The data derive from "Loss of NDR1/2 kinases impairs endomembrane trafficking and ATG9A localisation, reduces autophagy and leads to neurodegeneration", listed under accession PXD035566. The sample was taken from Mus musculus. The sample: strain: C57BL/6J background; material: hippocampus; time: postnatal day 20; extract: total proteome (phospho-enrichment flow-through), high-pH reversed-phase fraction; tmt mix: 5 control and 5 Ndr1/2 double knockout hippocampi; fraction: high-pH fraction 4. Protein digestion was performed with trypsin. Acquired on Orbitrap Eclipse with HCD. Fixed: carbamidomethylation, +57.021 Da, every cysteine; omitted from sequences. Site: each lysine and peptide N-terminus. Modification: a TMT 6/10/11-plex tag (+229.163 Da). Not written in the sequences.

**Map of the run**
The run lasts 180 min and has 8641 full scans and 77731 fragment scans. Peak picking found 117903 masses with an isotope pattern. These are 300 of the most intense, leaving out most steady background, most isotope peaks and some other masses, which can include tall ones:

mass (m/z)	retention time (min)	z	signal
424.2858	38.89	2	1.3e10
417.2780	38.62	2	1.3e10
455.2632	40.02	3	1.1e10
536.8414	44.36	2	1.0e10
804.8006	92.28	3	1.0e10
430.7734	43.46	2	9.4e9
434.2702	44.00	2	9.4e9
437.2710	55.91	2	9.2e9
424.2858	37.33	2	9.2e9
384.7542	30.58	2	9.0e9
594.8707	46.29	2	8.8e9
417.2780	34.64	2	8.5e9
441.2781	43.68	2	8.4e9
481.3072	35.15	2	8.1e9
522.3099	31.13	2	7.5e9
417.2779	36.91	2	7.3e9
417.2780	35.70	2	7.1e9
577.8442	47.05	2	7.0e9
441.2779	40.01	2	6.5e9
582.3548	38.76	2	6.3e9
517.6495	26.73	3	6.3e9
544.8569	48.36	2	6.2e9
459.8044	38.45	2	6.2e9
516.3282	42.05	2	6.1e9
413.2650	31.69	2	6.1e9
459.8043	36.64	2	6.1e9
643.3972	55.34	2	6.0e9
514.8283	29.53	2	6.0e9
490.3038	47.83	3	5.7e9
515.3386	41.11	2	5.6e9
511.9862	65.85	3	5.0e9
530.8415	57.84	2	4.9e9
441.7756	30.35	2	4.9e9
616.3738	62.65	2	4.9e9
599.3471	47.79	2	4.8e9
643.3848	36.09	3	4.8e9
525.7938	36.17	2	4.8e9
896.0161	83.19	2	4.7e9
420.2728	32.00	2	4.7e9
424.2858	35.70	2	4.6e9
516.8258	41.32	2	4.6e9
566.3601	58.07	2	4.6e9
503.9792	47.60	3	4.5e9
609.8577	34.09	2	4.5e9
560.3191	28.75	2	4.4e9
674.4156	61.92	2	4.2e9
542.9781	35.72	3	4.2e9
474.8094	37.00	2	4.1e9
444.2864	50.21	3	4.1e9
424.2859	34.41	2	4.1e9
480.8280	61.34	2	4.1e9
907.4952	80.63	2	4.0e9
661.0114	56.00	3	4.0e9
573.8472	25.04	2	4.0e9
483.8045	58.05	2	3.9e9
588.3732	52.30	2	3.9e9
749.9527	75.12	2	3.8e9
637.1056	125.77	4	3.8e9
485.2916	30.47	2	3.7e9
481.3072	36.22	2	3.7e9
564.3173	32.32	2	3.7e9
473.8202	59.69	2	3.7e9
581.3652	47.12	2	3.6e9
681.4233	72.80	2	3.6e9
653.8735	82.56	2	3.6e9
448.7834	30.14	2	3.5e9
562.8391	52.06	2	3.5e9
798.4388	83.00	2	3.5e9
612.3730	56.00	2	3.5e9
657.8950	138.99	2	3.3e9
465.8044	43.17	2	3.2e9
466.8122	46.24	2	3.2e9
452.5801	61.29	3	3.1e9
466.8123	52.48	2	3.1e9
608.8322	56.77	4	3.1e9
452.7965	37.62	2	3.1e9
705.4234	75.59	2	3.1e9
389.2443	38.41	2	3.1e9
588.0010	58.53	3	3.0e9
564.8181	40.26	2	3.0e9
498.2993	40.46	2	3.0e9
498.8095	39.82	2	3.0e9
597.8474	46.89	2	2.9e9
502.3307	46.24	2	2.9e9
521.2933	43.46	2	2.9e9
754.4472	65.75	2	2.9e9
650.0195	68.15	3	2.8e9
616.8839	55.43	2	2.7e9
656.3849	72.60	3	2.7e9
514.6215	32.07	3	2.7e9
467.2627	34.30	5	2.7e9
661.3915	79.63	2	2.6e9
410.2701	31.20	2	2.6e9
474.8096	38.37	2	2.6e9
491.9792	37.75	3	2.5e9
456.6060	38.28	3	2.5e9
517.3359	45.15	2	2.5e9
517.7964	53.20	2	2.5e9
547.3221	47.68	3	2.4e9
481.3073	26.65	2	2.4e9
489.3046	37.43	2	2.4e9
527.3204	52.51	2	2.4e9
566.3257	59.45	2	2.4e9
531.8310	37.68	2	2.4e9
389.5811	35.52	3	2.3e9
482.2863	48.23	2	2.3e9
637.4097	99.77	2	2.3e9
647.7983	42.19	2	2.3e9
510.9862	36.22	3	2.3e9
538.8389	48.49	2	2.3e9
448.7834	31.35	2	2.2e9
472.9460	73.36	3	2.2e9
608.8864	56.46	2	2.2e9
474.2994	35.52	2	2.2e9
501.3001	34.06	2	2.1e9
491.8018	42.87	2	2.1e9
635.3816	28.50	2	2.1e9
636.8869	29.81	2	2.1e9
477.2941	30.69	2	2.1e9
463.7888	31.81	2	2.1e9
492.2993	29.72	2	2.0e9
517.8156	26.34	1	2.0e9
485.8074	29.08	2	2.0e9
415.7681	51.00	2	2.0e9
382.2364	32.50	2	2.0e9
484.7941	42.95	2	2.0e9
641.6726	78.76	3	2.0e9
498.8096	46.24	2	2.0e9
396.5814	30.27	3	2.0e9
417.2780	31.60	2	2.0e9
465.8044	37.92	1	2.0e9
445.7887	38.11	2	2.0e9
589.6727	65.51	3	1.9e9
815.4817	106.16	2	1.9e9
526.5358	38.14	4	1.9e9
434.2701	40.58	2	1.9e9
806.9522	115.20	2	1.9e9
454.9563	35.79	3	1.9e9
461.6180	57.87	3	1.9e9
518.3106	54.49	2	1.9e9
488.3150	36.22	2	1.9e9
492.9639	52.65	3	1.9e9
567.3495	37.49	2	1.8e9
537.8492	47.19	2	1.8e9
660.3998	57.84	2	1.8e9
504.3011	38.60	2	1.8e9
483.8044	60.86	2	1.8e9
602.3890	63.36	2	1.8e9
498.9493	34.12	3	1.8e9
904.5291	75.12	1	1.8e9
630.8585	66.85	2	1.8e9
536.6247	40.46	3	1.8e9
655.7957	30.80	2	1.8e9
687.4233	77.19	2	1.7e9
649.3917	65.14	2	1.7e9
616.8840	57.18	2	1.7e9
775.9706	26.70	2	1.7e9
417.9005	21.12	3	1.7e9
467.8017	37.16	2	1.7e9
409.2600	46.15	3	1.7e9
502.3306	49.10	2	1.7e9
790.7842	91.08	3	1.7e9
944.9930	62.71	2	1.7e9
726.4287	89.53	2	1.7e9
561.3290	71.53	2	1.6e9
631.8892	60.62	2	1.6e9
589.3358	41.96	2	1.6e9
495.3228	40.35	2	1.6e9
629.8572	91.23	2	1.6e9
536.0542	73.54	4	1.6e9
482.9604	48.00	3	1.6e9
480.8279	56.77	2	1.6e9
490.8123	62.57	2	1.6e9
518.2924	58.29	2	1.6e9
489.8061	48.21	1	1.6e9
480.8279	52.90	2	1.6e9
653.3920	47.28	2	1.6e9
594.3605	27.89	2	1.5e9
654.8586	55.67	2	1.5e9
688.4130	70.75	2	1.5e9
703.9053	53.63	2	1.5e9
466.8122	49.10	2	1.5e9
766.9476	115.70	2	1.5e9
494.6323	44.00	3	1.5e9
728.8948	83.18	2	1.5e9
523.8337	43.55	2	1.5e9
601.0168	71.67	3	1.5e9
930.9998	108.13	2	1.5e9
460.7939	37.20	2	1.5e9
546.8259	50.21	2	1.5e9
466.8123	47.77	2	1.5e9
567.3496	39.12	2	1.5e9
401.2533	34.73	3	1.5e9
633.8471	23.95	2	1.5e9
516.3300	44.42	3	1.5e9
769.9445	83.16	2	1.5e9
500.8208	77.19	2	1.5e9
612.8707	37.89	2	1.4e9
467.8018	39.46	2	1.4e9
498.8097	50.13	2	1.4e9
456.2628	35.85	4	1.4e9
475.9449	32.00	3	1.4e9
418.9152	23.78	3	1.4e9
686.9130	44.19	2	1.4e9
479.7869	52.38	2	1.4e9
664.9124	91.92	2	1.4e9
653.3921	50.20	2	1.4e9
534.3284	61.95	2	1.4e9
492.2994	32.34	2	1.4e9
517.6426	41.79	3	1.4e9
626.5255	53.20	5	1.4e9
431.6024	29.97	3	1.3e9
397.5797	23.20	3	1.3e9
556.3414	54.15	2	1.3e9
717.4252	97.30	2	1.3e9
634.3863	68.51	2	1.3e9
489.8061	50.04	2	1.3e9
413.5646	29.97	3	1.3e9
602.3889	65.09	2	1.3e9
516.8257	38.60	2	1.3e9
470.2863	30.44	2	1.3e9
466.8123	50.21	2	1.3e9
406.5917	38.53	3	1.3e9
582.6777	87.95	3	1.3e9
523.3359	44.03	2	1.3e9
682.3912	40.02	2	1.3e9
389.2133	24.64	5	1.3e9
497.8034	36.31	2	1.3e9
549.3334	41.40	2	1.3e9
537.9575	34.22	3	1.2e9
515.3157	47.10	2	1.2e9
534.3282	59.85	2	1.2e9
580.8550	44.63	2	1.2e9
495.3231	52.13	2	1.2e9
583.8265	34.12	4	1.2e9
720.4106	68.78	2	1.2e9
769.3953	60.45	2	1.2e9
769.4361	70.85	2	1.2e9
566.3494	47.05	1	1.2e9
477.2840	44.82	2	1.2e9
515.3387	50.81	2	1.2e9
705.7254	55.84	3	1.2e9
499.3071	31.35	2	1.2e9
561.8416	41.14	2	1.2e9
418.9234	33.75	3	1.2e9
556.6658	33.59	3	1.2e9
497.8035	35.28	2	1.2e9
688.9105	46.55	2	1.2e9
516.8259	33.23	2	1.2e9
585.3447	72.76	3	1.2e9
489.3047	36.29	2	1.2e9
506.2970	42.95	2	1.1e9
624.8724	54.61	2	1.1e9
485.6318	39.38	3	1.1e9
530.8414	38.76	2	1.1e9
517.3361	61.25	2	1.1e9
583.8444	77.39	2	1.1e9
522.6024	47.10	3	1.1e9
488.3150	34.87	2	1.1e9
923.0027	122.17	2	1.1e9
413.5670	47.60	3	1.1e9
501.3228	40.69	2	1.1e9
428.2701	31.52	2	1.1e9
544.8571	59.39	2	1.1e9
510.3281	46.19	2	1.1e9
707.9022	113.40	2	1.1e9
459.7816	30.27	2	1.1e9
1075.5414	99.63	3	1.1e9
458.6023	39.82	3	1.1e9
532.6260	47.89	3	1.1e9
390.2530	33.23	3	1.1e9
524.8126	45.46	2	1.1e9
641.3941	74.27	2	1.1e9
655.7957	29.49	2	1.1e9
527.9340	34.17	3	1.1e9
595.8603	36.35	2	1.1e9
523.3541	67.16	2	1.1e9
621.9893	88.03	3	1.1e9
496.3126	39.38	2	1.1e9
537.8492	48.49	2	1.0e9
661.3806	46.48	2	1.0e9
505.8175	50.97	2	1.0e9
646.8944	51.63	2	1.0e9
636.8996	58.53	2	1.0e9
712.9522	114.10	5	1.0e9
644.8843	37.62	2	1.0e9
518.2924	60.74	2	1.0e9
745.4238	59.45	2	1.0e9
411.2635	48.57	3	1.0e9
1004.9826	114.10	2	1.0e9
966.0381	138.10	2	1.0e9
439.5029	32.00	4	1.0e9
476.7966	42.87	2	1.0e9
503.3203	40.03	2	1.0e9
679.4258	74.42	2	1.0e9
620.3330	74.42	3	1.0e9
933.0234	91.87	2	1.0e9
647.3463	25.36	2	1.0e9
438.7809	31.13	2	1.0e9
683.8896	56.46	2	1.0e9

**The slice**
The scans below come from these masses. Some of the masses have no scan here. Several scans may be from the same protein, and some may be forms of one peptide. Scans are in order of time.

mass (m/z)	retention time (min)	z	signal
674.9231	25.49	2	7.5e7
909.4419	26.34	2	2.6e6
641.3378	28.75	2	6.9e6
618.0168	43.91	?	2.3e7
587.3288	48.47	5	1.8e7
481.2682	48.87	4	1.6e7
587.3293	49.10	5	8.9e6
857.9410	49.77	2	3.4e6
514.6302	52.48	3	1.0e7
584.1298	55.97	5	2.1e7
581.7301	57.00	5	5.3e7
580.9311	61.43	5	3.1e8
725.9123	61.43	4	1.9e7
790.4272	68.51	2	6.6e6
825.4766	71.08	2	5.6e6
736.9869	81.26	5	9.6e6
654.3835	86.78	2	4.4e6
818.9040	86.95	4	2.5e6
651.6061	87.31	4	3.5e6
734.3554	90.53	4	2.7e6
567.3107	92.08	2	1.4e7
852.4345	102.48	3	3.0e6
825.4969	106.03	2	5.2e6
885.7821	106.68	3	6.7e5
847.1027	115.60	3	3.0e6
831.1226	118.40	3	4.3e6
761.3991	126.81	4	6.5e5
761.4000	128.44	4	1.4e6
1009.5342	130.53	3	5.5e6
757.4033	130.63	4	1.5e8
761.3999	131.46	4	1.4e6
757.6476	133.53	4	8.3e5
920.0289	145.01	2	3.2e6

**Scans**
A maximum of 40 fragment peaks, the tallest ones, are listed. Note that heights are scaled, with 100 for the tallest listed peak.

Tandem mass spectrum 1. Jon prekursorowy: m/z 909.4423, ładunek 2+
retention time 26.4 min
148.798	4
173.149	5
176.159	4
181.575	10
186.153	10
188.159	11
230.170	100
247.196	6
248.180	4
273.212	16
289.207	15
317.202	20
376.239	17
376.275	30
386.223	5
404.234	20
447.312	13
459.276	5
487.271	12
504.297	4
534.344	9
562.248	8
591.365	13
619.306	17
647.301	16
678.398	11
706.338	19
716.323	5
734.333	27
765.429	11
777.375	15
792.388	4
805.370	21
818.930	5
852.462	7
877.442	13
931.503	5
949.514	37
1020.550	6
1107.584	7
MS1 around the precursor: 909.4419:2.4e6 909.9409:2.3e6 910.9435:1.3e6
Best hit: SSM[Oxidation]CSAPSSSGSAK 99%
Protein: MTSS I-BAR domain containing 2 (Mtss2, F7D291)
Fragment annotation: 230.170 [intact tag], 289.207 [a1], 317.202 [b1], 376.239 [a2], 376.275 [y1], 386.223 [b2-H2O], 404.234 [b2], 447.312 [y2], 487.271 [b3-CH4SO], 534.344 [y3], 591.365 [y4], 647.301 [b4-CH4SO], 678.398 [y5], 734.333 [b5-CH4SO], 765.429 [y6], 805.370 [b6-CH4SO], 852.462 [y7], 877.442 [prec-CH4SO++], 931.503 [y8-H2O], 949.514 [y8], 1020.550 [y9], 1107.584 [y10]

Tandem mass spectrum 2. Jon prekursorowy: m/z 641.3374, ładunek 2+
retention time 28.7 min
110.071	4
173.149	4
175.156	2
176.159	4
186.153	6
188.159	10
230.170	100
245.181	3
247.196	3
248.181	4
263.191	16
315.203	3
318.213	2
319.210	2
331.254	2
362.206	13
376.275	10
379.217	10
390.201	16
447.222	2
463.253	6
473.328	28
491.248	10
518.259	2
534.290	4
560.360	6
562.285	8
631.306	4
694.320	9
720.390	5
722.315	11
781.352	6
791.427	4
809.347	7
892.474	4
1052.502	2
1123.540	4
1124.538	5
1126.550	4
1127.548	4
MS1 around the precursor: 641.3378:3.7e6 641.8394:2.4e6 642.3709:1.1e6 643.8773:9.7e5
Best hit: CTACSPK 99%
Protein: Ubiquitin-like modifier-activating enzyme ATG7 (Atg7, Q9D906)
Fragment annotation: 230.170 [intact tag], 362.206 [a1], 376.275 [y1], 390.201 [b1], 463.253 [a2], 473.328 [y2], 491.248 [b2], 534.290 [a3], 560.360 [y3], 562.285 [b3], 694.320 [a4], 720.390 [y4], 722.315 [b4], 781.352 [a5], 791.427 [y5], 809.347 [b5], 892.474 [y6]

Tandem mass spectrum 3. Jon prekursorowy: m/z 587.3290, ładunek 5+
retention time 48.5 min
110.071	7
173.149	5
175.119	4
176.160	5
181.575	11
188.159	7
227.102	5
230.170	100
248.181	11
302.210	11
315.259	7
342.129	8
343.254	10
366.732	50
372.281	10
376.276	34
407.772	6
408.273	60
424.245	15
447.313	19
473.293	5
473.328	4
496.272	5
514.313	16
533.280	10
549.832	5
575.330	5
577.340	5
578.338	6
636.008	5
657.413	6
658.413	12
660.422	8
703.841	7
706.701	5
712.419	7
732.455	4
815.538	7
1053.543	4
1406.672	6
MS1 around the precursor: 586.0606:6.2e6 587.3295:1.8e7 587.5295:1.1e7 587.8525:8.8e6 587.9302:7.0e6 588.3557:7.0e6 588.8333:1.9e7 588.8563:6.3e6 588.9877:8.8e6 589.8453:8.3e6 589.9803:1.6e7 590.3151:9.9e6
Best hit: IKDPDAAKPEDW[Dioxidation]DERAK 90%
Protein: Calreticulin (Calr, P14211)
Fragment annotation: 227.102 [int. PE], 230.170 [intact tag], 302.210 [y3++], 315.259 [a1], 342.129 [int. PED], 343.254 [b1], 366.732 [y4++], 376.276 [y1], 408.273 [b3++], 424.245 [y5++], 447.313 [y2], 473.293 [int. KD], 514.313 [b5++], 533.280 [y6++], 549.832 [b6++], 636.008 [y12+++], 703.841 [y9++], 706.701 [y14+++], 712.419 [int. PDAAK], 732.455 [y4], 815.538 [b3], 1406.672 [y9]

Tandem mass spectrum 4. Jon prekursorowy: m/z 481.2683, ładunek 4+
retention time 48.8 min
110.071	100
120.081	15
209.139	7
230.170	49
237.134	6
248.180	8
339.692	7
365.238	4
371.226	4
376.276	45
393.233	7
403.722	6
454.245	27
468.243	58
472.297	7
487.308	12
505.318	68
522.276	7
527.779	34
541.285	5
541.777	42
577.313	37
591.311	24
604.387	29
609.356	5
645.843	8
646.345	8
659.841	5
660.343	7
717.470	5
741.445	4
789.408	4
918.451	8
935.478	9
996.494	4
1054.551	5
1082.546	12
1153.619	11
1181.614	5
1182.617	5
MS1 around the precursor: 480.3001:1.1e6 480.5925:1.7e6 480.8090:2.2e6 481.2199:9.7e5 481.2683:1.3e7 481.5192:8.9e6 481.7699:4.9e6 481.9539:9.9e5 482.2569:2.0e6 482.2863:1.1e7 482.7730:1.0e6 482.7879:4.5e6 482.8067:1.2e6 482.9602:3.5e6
Best hit: YERQEFVHVEK 99%
Protein: ArfGAP with dual PH domains 1 (Adap1, E9PY16)
Fragment annotation: 110.071 [imm. H], 120.081 [imm. F], 209.139 [int. VH-CO], 230.170 [intact tag], 237.134 [int. VH], 339.692 [b3++], 365.238 [a1], 371.226 [y4++], 376.276 [y1], 393.233 [b1], 403.722 [b4++], 468.243 [b5++], 487.308 [y2-H2O], 505.318 [y2], 522.276 [b2], 541.777 [b6++], 591.311 [b7++], 604.387 [y3], 659.841 [b8++], 660.343 [b8++ 13C], 741.445 [y4], 789.408 [b4-NH3], 918.451 [b5-NH3], 935.478 [b5], 1054.551 [a6], 1082.546 [b6], 1153.619 [a7], 1181.614 [b7], 1182.617 [b7 13C]

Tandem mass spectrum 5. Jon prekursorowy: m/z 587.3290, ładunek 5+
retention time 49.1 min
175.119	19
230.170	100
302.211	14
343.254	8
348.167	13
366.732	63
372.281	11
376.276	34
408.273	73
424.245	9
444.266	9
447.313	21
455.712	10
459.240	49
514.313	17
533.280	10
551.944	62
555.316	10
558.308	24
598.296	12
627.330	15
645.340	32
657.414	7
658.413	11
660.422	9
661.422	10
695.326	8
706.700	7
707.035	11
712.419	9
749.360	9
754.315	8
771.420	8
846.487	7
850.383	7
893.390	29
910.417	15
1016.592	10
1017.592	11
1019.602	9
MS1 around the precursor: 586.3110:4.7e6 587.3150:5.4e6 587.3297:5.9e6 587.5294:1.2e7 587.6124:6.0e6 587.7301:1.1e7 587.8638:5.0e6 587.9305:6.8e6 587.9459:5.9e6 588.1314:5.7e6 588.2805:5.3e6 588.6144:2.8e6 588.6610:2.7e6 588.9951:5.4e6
Same precursor as scan 3. The peaks in common include scan 3's b5++, y1, y2, y3++, y4++, y5++, y6++ and y14+++.
Best hit: IKDPDAAKPEDW[Dioxidation]DERAK 90%
Protein: Calreticulin (Calr, P14211)
Fragment annotation: 230.170 [intact tag], 302.211 [y3++], 343.254 [b1], 366.732 [y4++], 376.276 [y1], 408.273 [b3++], 424.245 [y5++], 447.313 [y2], 514.313 [b5++], 533.280 [y6++], 695.326 [y9-NH3++], 706.700 [y14+++], 707.035 [y14+++ 13C], 712.419 [int. PDAAK]

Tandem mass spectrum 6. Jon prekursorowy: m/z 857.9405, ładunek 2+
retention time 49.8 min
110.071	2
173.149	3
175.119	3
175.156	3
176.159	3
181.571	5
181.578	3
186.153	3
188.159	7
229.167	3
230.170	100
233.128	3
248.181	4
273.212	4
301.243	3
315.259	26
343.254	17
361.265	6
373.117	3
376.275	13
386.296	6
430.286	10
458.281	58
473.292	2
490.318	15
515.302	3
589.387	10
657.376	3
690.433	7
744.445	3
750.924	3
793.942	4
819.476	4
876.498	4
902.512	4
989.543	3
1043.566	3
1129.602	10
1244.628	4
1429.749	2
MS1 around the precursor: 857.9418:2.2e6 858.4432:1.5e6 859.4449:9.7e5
Best hit: unassigned

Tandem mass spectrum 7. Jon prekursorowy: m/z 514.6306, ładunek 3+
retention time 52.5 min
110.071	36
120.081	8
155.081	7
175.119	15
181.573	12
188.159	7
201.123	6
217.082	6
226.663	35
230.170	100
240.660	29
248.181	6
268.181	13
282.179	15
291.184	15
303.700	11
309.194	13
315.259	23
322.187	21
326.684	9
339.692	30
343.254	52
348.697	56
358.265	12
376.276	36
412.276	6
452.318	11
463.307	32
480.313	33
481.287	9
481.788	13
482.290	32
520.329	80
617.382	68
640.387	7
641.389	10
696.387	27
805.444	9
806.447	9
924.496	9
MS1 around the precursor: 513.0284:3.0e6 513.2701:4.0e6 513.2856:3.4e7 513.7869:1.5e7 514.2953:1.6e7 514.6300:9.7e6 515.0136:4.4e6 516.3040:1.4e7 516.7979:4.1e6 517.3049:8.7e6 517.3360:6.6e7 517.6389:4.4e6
Best hit: LHTDLDPGSK at M+1 99%
Protein: Cadherin-8 (Cdh8, P97291)
Fragment annotation: 110.071 [imm. H], 155.081 [int. PG], 217.082 [int. TD], 230.170 [intact tag], 240.660 [b2++], 282.179 [b3-H2O++], 291.184 [b3++], 309.194 [y4++], 315.259 [a1], 339.692 [b4-H2O++], 343.254 [b1], 348.697 [b4++], 358.265 [y1-H2O], 376.276 [y1], 452.318 [a2], 463.307 [y2], 480.313 [b2], 520.329 [y3], 617.382 [y4], 696.387 [b4], 924.496 [b6]

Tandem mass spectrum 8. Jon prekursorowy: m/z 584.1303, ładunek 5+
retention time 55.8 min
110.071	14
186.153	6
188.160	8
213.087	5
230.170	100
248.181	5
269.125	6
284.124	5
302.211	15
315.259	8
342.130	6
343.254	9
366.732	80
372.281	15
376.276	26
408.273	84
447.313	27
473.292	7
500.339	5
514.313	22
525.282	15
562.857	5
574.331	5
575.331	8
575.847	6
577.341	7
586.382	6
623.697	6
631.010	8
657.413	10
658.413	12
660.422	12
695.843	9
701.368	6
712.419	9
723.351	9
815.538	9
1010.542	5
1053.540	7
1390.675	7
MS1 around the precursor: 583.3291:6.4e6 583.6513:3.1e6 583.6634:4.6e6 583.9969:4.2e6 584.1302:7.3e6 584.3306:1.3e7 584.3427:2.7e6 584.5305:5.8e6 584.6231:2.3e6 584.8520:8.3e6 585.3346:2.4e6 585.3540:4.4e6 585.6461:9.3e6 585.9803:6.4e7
Compared with scan 3, this peptide measures about 15.99 Da lighter. Shared peaks include scan 3's b1, b3, b3++, b5++, y1, y2, y3++ and y4++. Shifted by that mass, divided by the ion's charge: that scan's y6++ to 525.282, y9 to 1390.675, y9++ to 695.843, y14+++ to 701.368.
Best hit: IKDPDAAKPEDW[Oxidation]DERAK 70%
Protein: Calreticulin (Calr, P14211), if the peptide is right
Fragment annotation: 213.087 [int. DP], 230.170 [intact tag], 284.124 [int. PDA], 302.211 [y3++], 315.259 [a1], 342.130 [int. PED], 343.254 [b1], 366.732 [y4++], 376.276 [y1], 408.273 [b3++], 447.313 [y2], 473.292 [int. KD], 500.339 [int. AAK], 514.313 [b5++], 525.282 [y6++], 586.382 [y3-NH3], 695.843 [y9++], 701.368 [y14+++], 712.419 [int. PDAAK], 815.538 [b3], 1390.675 [y9]

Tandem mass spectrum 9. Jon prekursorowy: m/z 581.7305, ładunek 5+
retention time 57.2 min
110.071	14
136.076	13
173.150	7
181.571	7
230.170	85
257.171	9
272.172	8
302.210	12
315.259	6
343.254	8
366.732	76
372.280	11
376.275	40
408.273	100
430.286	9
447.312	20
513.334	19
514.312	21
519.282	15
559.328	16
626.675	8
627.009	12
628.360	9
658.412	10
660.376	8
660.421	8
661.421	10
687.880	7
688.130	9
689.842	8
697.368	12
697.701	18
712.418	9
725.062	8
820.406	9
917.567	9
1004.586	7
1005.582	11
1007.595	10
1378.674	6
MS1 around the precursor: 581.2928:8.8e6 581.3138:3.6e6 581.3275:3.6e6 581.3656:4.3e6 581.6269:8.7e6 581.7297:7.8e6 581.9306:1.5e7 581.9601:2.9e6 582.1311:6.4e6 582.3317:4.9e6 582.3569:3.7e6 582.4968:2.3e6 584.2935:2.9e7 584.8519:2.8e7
Against scan 3, the neutral mass is about 27.99 Da lighter. Recurring here: that scan's b1, b3++, b5++, y1, y2, y3++ and y4++. Moved by the same mass, divided by the ion's charge: that scan's y6++ to 519.282, y9 to 1378.674, y9++ to 689.842, y12+++ to 626.675, y14+++ to 697.368.
Best hit: IKDPDAAKPEDW[Trp->Kynurenin]DERAK 85%
Protein: Calreticulin (Calr, P14211)
Fragment annotation: 230.170 [intact tag], 302.210 [y3++], 315.259 [a1], 343.254 [b1], 366.732 [y4++], 376.275 [y1], 408.273 [b3++], 430.286 [y2-NH3], 447.312 [y2], 514.312 [b5++], 519.282 [y6++], 626.675 [y12+++], 627.009 [y12+++ 13C], 689.842 [y9++], 697.368 [y14+++], 697.701 [y14+++ 13C], 712.418 [int. PDAAK], 725.062 [b13+++], 1378.674 [y9]

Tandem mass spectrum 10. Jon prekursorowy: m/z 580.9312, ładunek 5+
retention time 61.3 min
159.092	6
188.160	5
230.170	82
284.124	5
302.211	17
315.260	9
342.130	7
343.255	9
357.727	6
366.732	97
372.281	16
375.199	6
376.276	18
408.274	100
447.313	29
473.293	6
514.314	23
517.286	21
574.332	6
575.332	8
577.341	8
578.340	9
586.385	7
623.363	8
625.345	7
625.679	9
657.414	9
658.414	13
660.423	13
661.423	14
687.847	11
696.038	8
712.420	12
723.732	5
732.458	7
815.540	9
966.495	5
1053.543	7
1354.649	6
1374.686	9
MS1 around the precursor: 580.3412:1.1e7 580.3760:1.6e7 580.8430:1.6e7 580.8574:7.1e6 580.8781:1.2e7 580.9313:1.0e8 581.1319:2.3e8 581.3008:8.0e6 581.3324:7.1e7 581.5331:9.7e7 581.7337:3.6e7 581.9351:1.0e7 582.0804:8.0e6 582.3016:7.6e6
Relative to scan 9, this peptide measures about 4.00 Da lighter. Recurring here: that scan's b1, b3++, b5++, y1, y2, y3++ and y4++. Moved by the same mass, divided by the ion's charge: that scan's b13+++ to 723.732, y6++ to 517.286, y9 to 1374.686, y9++ to 687.847, y12+++ to 625.345.
Best hit: IKDPDAAKPEDWDERAK 99%
Protein: Calreticulin (Calr, P14211)
Fragment annotation: 159.092 [imm. W], 230.170 [intact tag], 284.124 [int. PDA], 302.211 [y3++], 315.260 [a1], 342.130 [int. PED], 343.255 [b1], 357.727 [y4-H2O++], 366.732 [y4++], 376.276 [y1], 408.274 [b3++], 447.313 [y2], 473.293 [int. KD], 514.314 [b5++], 517.286 [y6++], 586.385 [y3-NH3], 623.363 [b11+++], 625.345 [y12+++], 625.679 [y12+++ 13C], 687.847 [y9++], 696.038 [y14+++], 712.420 [int. PDAAK], 723.732 [b13+++], 732.458 [y4], 815.540 [b3], 1374.686 [y9]

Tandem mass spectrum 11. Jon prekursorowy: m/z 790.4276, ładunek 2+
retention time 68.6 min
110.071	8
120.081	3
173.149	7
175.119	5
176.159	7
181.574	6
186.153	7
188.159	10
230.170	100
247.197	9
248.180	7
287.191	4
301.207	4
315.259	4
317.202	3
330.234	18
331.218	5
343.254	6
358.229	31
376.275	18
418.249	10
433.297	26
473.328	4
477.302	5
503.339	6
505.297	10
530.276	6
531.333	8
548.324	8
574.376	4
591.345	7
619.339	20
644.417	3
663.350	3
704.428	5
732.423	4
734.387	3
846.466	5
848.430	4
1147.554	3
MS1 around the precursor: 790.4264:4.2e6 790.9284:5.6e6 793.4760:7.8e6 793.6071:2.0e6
Best hit: QFNINADDGK 99%
Protein: Cadherin-8 (Cdh8, P97291)
Fragment annotation: 120.081 [imm. F], 230.170 [intact tag], 330.234 [a1], 358.229 [b1], 376.275 [y1], 433.297 [y2], 477.302 [a2], 505.297 [b2], 548.324 [y3], 591.345 [a3], 619.339 [b3], 663.350 [y4], 704.428 [a4], 732.423 [b4], 734.387 [y5], 846.466 [b5], 848.430 [y6], 1147.554 [b8]

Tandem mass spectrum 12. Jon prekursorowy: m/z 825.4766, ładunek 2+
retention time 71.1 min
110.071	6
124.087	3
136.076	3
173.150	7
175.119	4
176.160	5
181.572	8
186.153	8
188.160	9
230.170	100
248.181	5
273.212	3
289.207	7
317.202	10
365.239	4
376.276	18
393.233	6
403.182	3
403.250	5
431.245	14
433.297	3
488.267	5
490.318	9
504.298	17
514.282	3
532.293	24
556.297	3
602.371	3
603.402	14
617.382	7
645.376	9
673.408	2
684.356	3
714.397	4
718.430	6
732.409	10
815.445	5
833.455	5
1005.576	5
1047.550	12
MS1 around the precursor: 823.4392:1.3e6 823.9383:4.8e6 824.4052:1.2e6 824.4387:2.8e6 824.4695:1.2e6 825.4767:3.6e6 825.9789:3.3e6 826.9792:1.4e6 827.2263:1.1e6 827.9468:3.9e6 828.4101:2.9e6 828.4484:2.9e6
Best hit: SNTISTVDLNK 99%
Protein: GRB2-associated-binding protein 1 (Gab1, Q9QYY0)
Fragment annotation: 230.170 [intact tag], 289.207 [a1], 317.202 [b1], 376.276 [y1], 403.182 [int. STVD], 403.250 [a2], 431.245 [b2], 490.318 [y2], 504.298 [a3], 514.282 [b3-H2O], 532.293 [b3], 603.402 [y3], 617.382 [a4], 645.376 [b4], 714.397 [b5-H2O], 718.430 [y4], 732.409 [b5], 815.445 [b6-H2O], 833.455 [b6], 1005.576 [y7], 1047.550 [b8]

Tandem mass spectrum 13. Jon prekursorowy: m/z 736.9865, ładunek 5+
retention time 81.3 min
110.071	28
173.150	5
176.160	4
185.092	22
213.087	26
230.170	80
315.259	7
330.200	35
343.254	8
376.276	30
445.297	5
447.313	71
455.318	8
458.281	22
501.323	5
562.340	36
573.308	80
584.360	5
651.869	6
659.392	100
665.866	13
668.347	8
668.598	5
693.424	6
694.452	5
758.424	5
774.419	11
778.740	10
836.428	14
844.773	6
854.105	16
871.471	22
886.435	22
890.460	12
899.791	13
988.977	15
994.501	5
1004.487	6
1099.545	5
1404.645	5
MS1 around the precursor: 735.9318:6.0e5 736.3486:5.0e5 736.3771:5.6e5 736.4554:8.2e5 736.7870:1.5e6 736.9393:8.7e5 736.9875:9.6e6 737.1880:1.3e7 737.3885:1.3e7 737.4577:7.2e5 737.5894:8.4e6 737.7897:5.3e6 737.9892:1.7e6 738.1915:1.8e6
Best hit: IDDPTDSKPEDW[Trp->Kynurenin]DKPEHIPDPDAK 85%
Protein: Calreticulin (Calr, P14211)
Fragment annotation: 110.071 [imm. H], 185.092 [int. DP-CO], 213.087 [int. DP], 230.170 [intact tag], 315.259 [a1], 330.200 [y4++], 343.254 [b1], 376.276 [y1], 445.297 [int. SK], 447.313 [y2], 455.318 [int. KP], 458.281 [b2], 562.340 [y3], 573.308 [b3], 584.360 [int. KPE], 659.392 [y4], 665.866 [b8++], 758.424 [int. PTDSK], 774.419 [y5], 778.740 [b14+++], 836.428 [b11++], 854.105 [b16+++], 871.471 [y6], 886.435 [b6], 899.791 [b17+++], 988.977 [b13++], 1004.487 [int. PEDW[Trp->Kynurenin]DK]

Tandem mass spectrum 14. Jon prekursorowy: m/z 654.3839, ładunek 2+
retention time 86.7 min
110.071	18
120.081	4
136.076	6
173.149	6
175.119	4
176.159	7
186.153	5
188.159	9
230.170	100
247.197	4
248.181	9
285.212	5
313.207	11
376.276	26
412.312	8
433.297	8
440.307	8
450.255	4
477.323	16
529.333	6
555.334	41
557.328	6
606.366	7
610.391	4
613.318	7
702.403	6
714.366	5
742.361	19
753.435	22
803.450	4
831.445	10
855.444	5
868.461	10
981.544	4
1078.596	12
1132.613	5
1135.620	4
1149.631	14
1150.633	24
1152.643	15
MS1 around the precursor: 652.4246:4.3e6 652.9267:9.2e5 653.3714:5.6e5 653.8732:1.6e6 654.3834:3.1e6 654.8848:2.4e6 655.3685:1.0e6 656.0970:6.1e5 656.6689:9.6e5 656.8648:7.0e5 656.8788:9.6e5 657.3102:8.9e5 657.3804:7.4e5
Best hit: PLDFETK 90%; or PIDFETK 5%
The I/L forms fit the peaks equally well.
Protein: Cadherin-8 (Cdh8, P97291) (or a close relative)
Fragment annotation (top candidate): 120.081 [imm. F], 230.170 [intact tag], 376.276 [y1], 412.312 [a2], 440.307 [b2], 477.323 [y2], 555.334 [b3], 606.366 [y3], 702.403 [b4], 753.435 [y4], 803.450 [a5], 831.445 [b5], 868.461 [y5], 981.544 [y6]

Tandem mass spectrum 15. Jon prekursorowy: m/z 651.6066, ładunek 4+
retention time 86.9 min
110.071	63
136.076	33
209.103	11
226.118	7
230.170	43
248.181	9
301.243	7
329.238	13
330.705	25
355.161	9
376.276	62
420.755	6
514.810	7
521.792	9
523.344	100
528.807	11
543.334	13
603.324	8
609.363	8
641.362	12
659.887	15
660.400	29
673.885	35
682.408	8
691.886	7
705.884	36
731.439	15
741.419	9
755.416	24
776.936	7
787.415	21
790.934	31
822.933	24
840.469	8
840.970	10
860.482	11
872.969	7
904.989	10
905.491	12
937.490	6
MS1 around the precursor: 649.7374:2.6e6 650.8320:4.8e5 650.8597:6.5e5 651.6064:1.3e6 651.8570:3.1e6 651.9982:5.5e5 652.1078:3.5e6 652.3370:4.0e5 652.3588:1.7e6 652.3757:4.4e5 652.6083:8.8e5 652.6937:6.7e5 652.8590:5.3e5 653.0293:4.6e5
Best hit: VVDRPM[Oxidation]LPQEYAVEAHFK 99%
Protein: ArfGAP with dual PH domains 1 (Adap1, E9PY16)
Fragment annotation: 110.071 [imm. H], 136.076 [imm. Y], 209.103 [int. AH], 226.118 [int. PQ], 230.170 [intact tag], 301.243 [a1], 329.238 [b1], 330.705 [y3++], 355.161 [int. PQE], 376.276 [y1], 523.344 [y2], 528.807 [b7++], 543.334 [b3], 641.362 [b9++], 660.400 [y3], 682.408 [b4-NH3], 705.884 [b10++], 731.439 [y4], 787.415 [b11++], 822.933 [b12++], 860.482 [y5]

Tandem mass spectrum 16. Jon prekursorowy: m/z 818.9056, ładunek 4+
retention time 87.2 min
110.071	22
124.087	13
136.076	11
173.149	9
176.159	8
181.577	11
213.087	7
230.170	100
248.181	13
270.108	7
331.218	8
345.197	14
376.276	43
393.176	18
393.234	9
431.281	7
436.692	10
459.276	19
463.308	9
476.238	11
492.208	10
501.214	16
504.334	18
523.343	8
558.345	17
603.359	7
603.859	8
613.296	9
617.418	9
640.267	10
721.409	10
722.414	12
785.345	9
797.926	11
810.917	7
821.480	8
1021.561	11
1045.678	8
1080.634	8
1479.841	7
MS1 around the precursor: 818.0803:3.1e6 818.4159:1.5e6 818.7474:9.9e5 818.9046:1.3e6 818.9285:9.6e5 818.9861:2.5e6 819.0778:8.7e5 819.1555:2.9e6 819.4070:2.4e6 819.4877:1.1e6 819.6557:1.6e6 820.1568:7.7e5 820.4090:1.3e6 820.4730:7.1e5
Best hit: DMHGDSEYNIM[Oxidation]FGPDICGPGTKK 90%
Protein: Calreticulin (Calr, P14211)
Fragment annotation: 110.071 [imm. H], 136.076 [imm. Y], 230.170 [intact tag], 270.108 [int. GPD], 345.197 [b1], 376.276 [y1], 393.176 [b5++], 436.692 [b6++], 476.238 [b2], 492.208 [b7-H2O++], 501.214 [b7++], 523.343 [y6++], 603.359 [y7++], 603.859 [y7++ 13C], 613.296 [b3], 785.345 [b5], 1045.678 [y6]

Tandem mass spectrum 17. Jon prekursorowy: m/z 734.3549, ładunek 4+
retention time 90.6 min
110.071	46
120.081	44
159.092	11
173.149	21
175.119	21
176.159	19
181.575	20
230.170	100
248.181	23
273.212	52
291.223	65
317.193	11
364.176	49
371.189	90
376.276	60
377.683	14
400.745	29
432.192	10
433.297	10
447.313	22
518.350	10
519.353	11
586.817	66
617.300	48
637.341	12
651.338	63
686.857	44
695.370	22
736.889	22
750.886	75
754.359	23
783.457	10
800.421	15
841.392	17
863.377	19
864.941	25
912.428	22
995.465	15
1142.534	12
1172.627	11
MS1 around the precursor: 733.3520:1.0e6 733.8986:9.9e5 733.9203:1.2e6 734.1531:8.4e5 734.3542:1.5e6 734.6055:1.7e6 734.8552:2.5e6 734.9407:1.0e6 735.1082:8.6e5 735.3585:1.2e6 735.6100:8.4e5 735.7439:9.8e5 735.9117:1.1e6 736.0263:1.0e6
Best hit: SVRLDAWDEAQVEFM[Oxidation]ASHGNEAAR 99%
Protein: ArfGAP with dual PH domains 1 (Adap1, E9PY16)
Fragment annotation: 110.071 [imm. H], 120.081 [imm. F], 159.092 [imm. W], 175.119 [y1], 230.170 [intact tag], 317.193 [y3], 377.683 [y7++], 400.745 [b5++], 586.817 [b8++], 617.300 [y6], 651.338 [b9++], 686.857 [b10++], 750.886 [b11++], 754.359 [y7], 783.457 [b5-NH3], 800.421 [b12++], 841.392 [y8], 864.941 [b13++], 912.428 [y9], 995.465 [y10-CH4SO], 1142.534 [y11-CH4SO], 1172.627 [b8]

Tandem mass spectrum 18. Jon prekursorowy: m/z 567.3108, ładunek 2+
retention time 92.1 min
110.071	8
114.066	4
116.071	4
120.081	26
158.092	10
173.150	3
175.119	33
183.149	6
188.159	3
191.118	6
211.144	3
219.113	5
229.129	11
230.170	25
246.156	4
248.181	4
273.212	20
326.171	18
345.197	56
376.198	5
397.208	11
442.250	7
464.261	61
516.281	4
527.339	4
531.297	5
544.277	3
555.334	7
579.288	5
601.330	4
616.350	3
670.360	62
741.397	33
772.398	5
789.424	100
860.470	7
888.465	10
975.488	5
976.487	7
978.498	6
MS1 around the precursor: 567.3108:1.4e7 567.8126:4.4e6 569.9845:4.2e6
Best hit: DPLDAFAR 99%
Protein: ArfGAP with dual PH domains 1 (Adap1, E9PY16)
Fragment annotation: 120.081 [imm. F], 158.092 [y1-NH3], 175.119 [y1], 183.149 [int. PL-CO], 191.118 [int. AF-CO], 211.144 [int. PL], 219.113 [int. AF], 229.129 [y2-NH3], 230.170 [intact tag], 246.156 [y2], 326.171 [int. PLD], 345.197 [b1], 376.198 [y3-NH3], 397.208 [int. PLDA], 442.250 [b2], 464.261 [y4], 527.339 [a3], 544.277 [int. PLDAF], 555.334 [b3], 579.288 [y5], 670.360 [b4], 741.397 [b5], 772.398 [y7-NH3], 789.424 [y7], 860.470 [a6], 888.465 [b6]

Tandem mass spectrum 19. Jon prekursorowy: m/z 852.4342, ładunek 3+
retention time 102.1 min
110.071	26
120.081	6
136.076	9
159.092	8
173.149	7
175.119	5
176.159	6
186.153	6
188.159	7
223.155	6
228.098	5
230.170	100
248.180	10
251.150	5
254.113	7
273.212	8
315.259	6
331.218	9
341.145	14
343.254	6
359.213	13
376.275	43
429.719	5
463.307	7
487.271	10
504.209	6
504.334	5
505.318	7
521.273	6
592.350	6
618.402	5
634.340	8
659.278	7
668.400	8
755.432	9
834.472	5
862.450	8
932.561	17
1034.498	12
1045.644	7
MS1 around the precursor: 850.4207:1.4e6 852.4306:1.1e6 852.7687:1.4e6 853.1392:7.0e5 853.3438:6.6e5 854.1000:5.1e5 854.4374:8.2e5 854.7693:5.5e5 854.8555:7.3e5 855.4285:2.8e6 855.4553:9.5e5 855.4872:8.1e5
Best hit: EQFLDGDAWTNRW[Oxidation]VESK 35%; or EQFLDGDAW[Oxidation]TNRWVESK 35%
Localization is not certain.
Protein: Calreticulin (Calr, P14211), if the peptide is right
Fragment annotation (top candidate): 120.081 [imm. F], 159.092 [imm. W], 223.155 [y2-H2O++], 230.170 [intact tag], 331.218 [a1], 359.213 [b1], 376.275 [y1], 463.307 [y2], 487.271 [b2], 592.350 [y3], 634.340 [b3], 862.450 [b5], 1034.498 [b7]

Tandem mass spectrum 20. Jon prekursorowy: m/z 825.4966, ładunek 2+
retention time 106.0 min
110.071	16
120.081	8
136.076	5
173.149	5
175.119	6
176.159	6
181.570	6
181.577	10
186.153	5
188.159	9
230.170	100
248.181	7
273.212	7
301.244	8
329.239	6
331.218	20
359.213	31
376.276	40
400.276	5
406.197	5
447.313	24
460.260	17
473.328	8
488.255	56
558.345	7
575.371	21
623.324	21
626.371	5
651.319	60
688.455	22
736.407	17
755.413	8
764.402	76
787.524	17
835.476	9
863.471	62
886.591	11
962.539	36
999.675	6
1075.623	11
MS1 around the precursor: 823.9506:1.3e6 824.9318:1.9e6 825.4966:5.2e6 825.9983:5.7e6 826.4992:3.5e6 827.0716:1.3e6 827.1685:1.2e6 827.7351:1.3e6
Best hit: EEYLVVIQAK 99%
Protein: Cadherin-8 (Cdh8, P97291)
Fragment annotation: 136.076 [imm. Y], 230.170 [intact tag], 331.218 [a1], 359.213 [b1], 376.276 [y1], 406.197 [int. EYL], 447.313 [y2], 460.260 [a2], 488.255 [b2], 558.345 [y3-NH3], 575.371 [y3], 623.324 [a3], 651.319 [b3], 688.455 [y4], 736.407 [a4], 764.402 [b4], 787.524 [y5], 835.476 [a5], 863.471 [b5], 886.591 [y6], 962.539 [b6], 999.675 [y7], 1075.623 [b7]

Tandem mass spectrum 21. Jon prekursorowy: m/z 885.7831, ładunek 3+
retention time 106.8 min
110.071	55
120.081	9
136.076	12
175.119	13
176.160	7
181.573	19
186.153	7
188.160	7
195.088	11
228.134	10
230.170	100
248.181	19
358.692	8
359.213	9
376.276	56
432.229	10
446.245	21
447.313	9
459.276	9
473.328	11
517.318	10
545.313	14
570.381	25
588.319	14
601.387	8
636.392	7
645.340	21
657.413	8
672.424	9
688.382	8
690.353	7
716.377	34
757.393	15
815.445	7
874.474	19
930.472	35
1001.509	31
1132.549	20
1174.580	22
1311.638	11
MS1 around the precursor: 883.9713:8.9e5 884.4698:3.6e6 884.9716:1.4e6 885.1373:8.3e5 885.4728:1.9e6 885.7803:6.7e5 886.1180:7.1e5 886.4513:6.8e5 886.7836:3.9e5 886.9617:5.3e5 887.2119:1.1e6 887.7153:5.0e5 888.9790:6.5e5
Best hit: GTAEGAVDAMLVHGQDAITVSNGGR 99%
Protein: ER membrane protein complex subunit 1 (Emc1, Q8C7X2)
Fragment annotation: 110.071 [imm. H], 175.119 [y1], 195.088 [int. HG], 228.134 [int. GAV], 230.170 [intact tag], 459.276 [b3], 588.319 [b4], 645.340 [b5], 688.382 [a6], 690.353 [y7], 716.377 [b6], 815.445 [b7], 874.474 [y9], 930.472 [b8], 1001.509 [b9], 1132.549 [b10], 1174.580 [y12], 1311.638 [y13]
Another precursor seems to contribute: ESVPDFPLSPPK (2+, m/z 886.01): 376.276 [y1], 446.245 [b2], 473.328 [y2], 545.313 [b3], 570.381 [y3], 657.413 [y4], 757.393 [b5]

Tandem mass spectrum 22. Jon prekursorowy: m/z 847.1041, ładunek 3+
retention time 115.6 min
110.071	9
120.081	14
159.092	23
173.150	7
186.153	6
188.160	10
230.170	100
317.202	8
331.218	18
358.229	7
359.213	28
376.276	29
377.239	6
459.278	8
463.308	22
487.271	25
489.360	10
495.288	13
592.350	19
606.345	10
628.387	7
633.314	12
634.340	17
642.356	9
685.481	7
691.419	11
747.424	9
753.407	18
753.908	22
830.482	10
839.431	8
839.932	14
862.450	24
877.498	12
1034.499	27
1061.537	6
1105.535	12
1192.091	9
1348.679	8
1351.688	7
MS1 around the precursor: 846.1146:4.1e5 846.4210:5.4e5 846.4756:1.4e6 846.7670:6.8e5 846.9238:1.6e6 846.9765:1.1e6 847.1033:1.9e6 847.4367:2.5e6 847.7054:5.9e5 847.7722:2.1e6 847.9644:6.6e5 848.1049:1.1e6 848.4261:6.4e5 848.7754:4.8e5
Best hit: EQFLDGDAWTNRWVESK 99%
Protein: Calreticulin (Calr, P14211)
Fragment annotation: 120.081 [imm. F], 159.092 [imm. W], 230.170 [intact tag], 331.218 [a1], 359.213 [b1], 376.276 [y1], 459.278 [a2], 463.308 [y2], 487.271 [b2], 592.350 [y3], 606.345 [a3], 634.340 [b3], 691.419 [y4], 747.424 [b4], 753.407 [y10++], 753.908 [y10++ 13C], 839.431 [y12++], 839.932 [y12++ 13C], 862.450 [b5], 877.498 [y5], 1034.499 [b7], 1105.535 [b8]

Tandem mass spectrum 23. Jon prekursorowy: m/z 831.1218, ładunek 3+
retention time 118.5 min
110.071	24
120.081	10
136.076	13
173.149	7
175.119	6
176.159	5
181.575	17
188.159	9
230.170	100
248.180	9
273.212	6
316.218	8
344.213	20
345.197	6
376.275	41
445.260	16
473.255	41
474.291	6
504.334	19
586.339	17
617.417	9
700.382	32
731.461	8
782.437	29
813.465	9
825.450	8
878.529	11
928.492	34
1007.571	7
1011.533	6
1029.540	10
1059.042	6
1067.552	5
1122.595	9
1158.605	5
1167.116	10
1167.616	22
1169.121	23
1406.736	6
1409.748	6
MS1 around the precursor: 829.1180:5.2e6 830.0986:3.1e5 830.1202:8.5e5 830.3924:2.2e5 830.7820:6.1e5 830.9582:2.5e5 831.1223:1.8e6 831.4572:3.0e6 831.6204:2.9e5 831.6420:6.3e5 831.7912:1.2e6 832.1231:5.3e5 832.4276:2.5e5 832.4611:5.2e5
Best hit: NEINIDTLARDEFNLQK 99%
Protein: ER membrane protein complex subunit 1 (Emc1, Q8C7X2)
Fragment annotation: 120.081 [imm. F], 230.170 [intact tag], 316.218 [a1], 344.213 [b1], 376.275 [y1], 445.260 [a2], 473.255 [b2], 504.334 [y2], 586.339 [b3], 617.417 [y3], 700.382 [b4], 731.461 [y4], 782.437 [y11++], 813.465 [b5], 825.450 [prec-NH3+++], 878.529 [y5], 928.492 [b6], 1007.571 [y6], 1011.533 [b7-H2O], 1029.540 [b7], 1122.595 [y7]

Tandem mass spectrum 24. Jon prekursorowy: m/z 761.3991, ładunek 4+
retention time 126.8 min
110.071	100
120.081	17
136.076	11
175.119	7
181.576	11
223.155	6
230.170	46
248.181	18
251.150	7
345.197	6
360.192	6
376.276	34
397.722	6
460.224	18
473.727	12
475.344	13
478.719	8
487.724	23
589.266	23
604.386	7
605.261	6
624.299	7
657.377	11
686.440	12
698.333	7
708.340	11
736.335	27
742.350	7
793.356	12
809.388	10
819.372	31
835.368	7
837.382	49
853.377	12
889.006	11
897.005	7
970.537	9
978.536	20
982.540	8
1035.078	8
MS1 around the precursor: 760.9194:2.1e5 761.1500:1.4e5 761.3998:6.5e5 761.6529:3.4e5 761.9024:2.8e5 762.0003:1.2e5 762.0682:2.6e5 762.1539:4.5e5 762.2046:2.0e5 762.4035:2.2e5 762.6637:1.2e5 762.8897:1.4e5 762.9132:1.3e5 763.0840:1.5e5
Best hit: DDEFTHLYTLIVRP[Oxidation]DNTYEVK 65%
Protein: Calreticulin (Calr, P14211), if the peptide is right
Fragment annotation: 110.071 [imm. H], 120.081 [imm. F], 136.076 [imm. Y], 223.155 [int. HL-CO], 230.170 [intact tag], 251.150 [int. HL], 345.197 [b1], 376.276 [y1], 460.224 [b2], 475.344 [y2], 478.719 [b6-H2O++], 487.724 [b6++], 589.266 [b3], 604.386 [y3], 708.340 [a4], 736.335 [b4], 809.388 [a5], 819.372 [b5-H2O], 837.382 [b5], 897.005 [y13++], 978.536 [y14++], 982.540 [y6], 1035.078 [y15++]

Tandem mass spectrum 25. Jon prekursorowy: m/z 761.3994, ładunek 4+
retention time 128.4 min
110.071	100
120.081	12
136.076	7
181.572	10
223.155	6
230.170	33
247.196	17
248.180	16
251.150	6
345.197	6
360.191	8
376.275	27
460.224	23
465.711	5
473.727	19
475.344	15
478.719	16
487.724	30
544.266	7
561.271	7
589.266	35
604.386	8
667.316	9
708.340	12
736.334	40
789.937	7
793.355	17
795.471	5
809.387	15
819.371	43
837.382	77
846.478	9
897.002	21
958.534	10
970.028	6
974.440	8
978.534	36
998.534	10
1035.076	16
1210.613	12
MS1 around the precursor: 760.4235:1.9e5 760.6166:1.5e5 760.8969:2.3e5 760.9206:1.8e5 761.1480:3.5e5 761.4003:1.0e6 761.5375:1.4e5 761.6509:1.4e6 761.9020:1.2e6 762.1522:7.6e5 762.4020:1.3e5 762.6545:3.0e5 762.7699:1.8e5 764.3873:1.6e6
Best hit: DDEFTHLYTLIVRP[Oxidation]DNTYEVK 50%
Protein: Calreticulin (Calr, P14211), if the peptide is right
Fragment annotation: 110.071 [imm. H], 120.081 [imm. F], 136.076 [imm. Y], 223.155 [int. HL-CO], 230.170 [intact tag], 251.150 [int. HL], 345.197 [b1], 376.275 [y1], 460.224 [b2], 475.344 [y2], 478.719 [b6-H2O++], 487.724 [b6++], 544.266 [b7++], 561.271 [a3], 589.266 [b3], 604.386 [y3], 667.316 [b9-H2O++], 708.340 [a4], 736.334 [b4], 789.937 [y11++], 809.387 [a5], 819.371 [b5-H2O], 837.382 [b5], 846.478 [y12++], 897.002 [y13++], 970.028 [y14-NH3++], 974.440 [b6], 978.534 [y14++], 1035.076 [y15++], 1210.613 [y8]

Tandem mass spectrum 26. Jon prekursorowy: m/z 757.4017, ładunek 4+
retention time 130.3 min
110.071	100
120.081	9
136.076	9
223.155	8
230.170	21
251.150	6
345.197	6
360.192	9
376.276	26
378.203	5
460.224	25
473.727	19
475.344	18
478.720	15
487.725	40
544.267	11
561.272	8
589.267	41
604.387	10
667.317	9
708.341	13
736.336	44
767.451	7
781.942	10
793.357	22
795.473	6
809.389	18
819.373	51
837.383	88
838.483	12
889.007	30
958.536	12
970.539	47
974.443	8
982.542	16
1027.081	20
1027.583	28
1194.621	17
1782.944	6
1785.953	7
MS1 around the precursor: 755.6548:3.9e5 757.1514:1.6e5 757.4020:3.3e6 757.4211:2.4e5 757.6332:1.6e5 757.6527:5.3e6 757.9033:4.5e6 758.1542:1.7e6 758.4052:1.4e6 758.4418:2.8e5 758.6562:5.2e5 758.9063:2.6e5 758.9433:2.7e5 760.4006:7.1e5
Best hit: DDEFTHLYTLIVRPDNTYEVK 99%
Protein: Calreticulin (Calr, P14211)
Fragment annotation: 110.071 [imm. H], 120.081 [imm. F], 136.076 [imm. Y], 223.155 [int. HL-CO], 230.170 [intact tag], 251.150 [int. HL], 345.197 [b1], 360.192 [int. LYT-H2O], 376.276 [y1], 378.203 [int. LYT], 460.224 [b2], 475.344 [y2], 478.720 [b6-H2O++], 487.725 [b6++], 544.267 [b7++], 561.272 [a3], 589.267 [b3], 604.387 [y3], 667.317 [b9-H2O++], 708.341 [a4], 736.336 [b4], 767.451 [y4], 781.942 [y11++], 809.389 [a5], 819.373 [b5-H2O], 837.383 [b5], 838.483 [y12++], 889.007 [y13++], 970.539 [y14++], 974.443 [b6], 982.542 [y6], 1027.081 [y15++], 1027.583 [y15++ 13C], 1194.621 [y8]

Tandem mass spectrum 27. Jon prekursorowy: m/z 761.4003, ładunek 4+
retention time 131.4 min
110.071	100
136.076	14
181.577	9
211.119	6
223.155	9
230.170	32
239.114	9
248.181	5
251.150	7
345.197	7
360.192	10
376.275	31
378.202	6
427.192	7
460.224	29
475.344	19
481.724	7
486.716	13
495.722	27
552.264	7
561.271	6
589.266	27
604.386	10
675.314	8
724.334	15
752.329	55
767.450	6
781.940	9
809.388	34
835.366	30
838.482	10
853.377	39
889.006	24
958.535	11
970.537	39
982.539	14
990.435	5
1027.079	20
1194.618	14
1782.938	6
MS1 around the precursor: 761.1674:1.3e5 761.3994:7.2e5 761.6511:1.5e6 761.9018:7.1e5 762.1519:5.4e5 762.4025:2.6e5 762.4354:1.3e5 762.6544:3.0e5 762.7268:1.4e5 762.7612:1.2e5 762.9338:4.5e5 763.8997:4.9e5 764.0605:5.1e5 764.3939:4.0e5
Best hit: not identified

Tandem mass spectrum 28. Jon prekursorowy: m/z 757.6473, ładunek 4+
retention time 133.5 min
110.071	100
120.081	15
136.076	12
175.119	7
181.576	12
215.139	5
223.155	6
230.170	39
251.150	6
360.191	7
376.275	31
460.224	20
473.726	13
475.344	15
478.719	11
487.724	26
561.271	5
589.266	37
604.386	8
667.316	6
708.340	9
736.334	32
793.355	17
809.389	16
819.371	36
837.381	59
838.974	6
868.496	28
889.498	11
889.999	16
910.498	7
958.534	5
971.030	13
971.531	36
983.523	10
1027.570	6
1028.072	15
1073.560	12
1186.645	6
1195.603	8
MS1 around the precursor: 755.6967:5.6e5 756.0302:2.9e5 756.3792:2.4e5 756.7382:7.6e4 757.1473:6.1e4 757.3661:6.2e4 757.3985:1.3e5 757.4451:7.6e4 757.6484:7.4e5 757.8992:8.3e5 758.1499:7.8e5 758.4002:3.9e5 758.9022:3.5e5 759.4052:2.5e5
Compared with scan 26, this peptide measures about 0.98 Da heavier. The peaks in common include that scan's b2, b3, b4, b5, b6++, y1, y2 and y3. Shifted by that mass, divided by the ion's charge: scan 26's y6 to 983.523, y8 to 1195.603, y12++ to 838.974, y13++ to 889.498, y14++ to 971.030.
Best hit: DDEFTHLYTLIVRPDN[Deamidated]TYEVK 98%
Protein: Calreticulin (Calr, P14211)
Fragment annotation: 110.071 [imm. H], 120.081 [imm. F], 136.076 [imm. Y], 215.139 [int. TL], 223.155 [int. HL-CO], 230.170 [intact tag], 251.150 [int. HL], 376.275 [y1], 460.224 [b2], 475.344 [y2], 478.719 [b6-H2O++], 487.724 [b6++], 561.271 [a3], 589.266 [b3], 604.386 [y3], 667.316 [b9-H2O++], 708.340 [a4], 736.334 [b4], 809.389 [a5], 819.371 [b5-H2O], 837.381 [b5], 838.974 [y12++], 868.496 [y5], 889.498 [y13++], 889.999 [y13++ 13C], 971.030 [y14++], 983.523 [y6], 1027.570 [y15++], 1195.603 [y8]

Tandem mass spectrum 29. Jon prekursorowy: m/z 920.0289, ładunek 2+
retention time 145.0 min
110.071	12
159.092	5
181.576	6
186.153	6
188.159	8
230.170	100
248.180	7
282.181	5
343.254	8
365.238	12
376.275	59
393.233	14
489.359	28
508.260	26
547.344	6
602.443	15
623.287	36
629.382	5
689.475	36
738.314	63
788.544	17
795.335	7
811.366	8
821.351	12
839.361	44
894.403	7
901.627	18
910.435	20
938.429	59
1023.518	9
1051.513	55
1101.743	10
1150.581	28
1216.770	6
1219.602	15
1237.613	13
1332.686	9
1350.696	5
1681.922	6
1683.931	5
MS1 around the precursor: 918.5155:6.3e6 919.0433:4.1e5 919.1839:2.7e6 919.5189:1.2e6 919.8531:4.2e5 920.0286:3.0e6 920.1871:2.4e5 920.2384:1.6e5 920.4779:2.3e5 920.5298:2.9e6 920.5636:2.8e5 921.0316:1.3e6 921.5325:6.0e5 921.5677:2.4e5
Best hit: YDDDTVLVSLLK 99%
Protein: Ubiquitin-like modifier-activating enzyme ATG7 (Atg7, Q9D906)
Fragment annotation: 230.170 [intact tag], 365.238 [a1], 376.275 [y1], 393.233 [b1], 489.359 [y2], 508.260 [b2], 602.443 [y3], 623.287 [b3], 689.475 [y4], 738.314 [b4], 788.544 [y5], 811.366 [a5], 821.351 [b5-H2O], 839.361 [b5], 901.627 [y6], 910.435 [a6], 938.429 [b6], 1023.518 [a7], 1051.513 [b7], 1101.743 [y8], 1150.581 [b8], 1216.770 [y9], 1219.602 [b9-H2O], 1237.613 [b9], 1332.686 [b10-H2O], 1350.696 [b10]

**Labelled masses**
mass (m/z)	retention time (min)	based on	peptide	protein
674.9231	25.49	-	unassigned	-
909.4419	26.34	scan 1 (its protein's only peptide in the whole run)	SSM[Oxidation]CSAPSSSGSAK	Mtss2 (rests on one peptide)
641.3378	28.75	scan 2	CTACSPK	Atg7
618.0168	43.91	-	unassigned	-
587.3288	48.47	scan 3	IKDPDAAKPEDW[Dioxidation]DERAK	Calr
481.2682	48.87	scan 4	YERQEFVHVEK	Adap1
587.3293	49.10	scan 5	IKDPDAAKPEDW[Dioxidation]DERAK	Calr
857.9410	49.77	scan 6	unassigned	-
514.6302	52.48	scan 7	LHTDLDPGSK at M+1	Cdh8
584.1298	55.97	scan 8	IKDPDAAKPEDW[Oxidation]DERAK (uncertain)	Calr, if the peptide is right
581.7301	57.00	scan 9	IKDPDAAKPEDW[Trp->Kynurenin]DERAK	Calr
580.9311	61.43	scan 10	IKDPDAAKPEDWDERAK	Calr
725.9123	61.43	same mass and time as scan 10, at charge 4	IKDPDAAKPEDWDERAK	Calr
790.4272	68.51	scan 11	QFNINADDGK	Cdh8
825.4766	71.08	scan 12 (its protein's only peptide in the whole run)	SNTISTVDLNK	Gab1 (rests on one peptide)
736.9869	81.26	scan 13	IDDPTDSKPEDW[Trp->Kynurenin]DKPEHIPDPDAK	Calr
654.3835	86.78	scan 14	PLDFETK	Cdh8 (or a close relative)
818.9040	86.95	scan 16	DMHGDSEYNIM[Oxidation]FGPDICGPGTKK	Calr
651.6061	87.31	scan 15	VVDRPM[Oxidation]LPQEYAVEAHFK	Adap1
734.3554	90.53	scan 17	SVRLDAWDEAQVEFM[Oxidation]ASHGNEAAR	Adap1
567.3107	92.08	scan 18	DPLDAFAR	Adap1
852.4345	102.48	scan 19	EQFLDGDAWTNRW[Oxidation]VESK (only a guess)	Calr, if the peptide is right
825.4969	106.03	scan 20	EEYLVVIQAK	Cdh8
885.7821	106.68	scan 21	GTAEGAVDAMLVHGQDAITVSNGGR	Emc1
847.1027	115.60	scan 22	EQFLDGDAWTNRWVESK	Calr
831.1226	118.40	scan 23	NEINIDTLARDEFNLQK	Emc1
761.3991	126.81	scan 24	DDEFTHLYTLIVRP[Oxidation]DNTYEVK (uncertain)	Calr, if the peptide is right
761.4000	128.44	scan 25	DDEFTHLYTLIVRP[Oxidation]DNTYEVK (only a guess)	Calr, if the peptide is right
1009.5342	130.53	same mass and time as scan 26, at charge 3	DDEFTHLYTLIVRPDNTYEVK	Calr
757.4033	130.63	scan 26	DDEFTHLYTLIVRPDNTYEVK	Calr
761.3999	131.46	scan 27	unassigned	-
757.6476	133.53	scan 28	DDEFTHLYTLIVRPDN[Deamidated]TYEVK	Calr
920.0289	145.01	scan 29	YDDDTVLVSLLK	Atg7

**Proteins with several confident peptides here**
- Scans 2 and 29: 2 peptides of Ubiquitin-like modifier-activating enzyme ATG7 (Atg7, Q9D906). These scans cover residues 199-210 and 641-647 of its 698 residues.
- Scans 3, 5, 9, 10, 13, 16, 22, 26 and 28: 5 peptides of Calreticulin (Calr, P14211). These scans cover residues 25-41, 121-143, 165-185 and 208-248 of its 416 residues. Scans 8, 19, 24 and 25 may belong here too.
- Scans 4, 15, 17 and 18: 4 peptides of ArfGAP with dual PH domains 1 (Adap1, E9PY16). These scans cover residues 59-82, 113-123, 287-294 and 354-371 of its 374 residues.
- Scans 7, 11, 14 and 20: 4 peptides of Cadherin-8 (Cdh8, P97291). These scans cover residues 85-94, 238-247, 342-348 and 438-447 of its 799 residues. 1 of the peptides could also come from a close relative.
- Scans 21 and 23: 2 peptides of ER membrane protein complex subunit 1 (Emc1, Q8C7X2). These scans cover residues 82-106 and 522-538 of its 997 residues.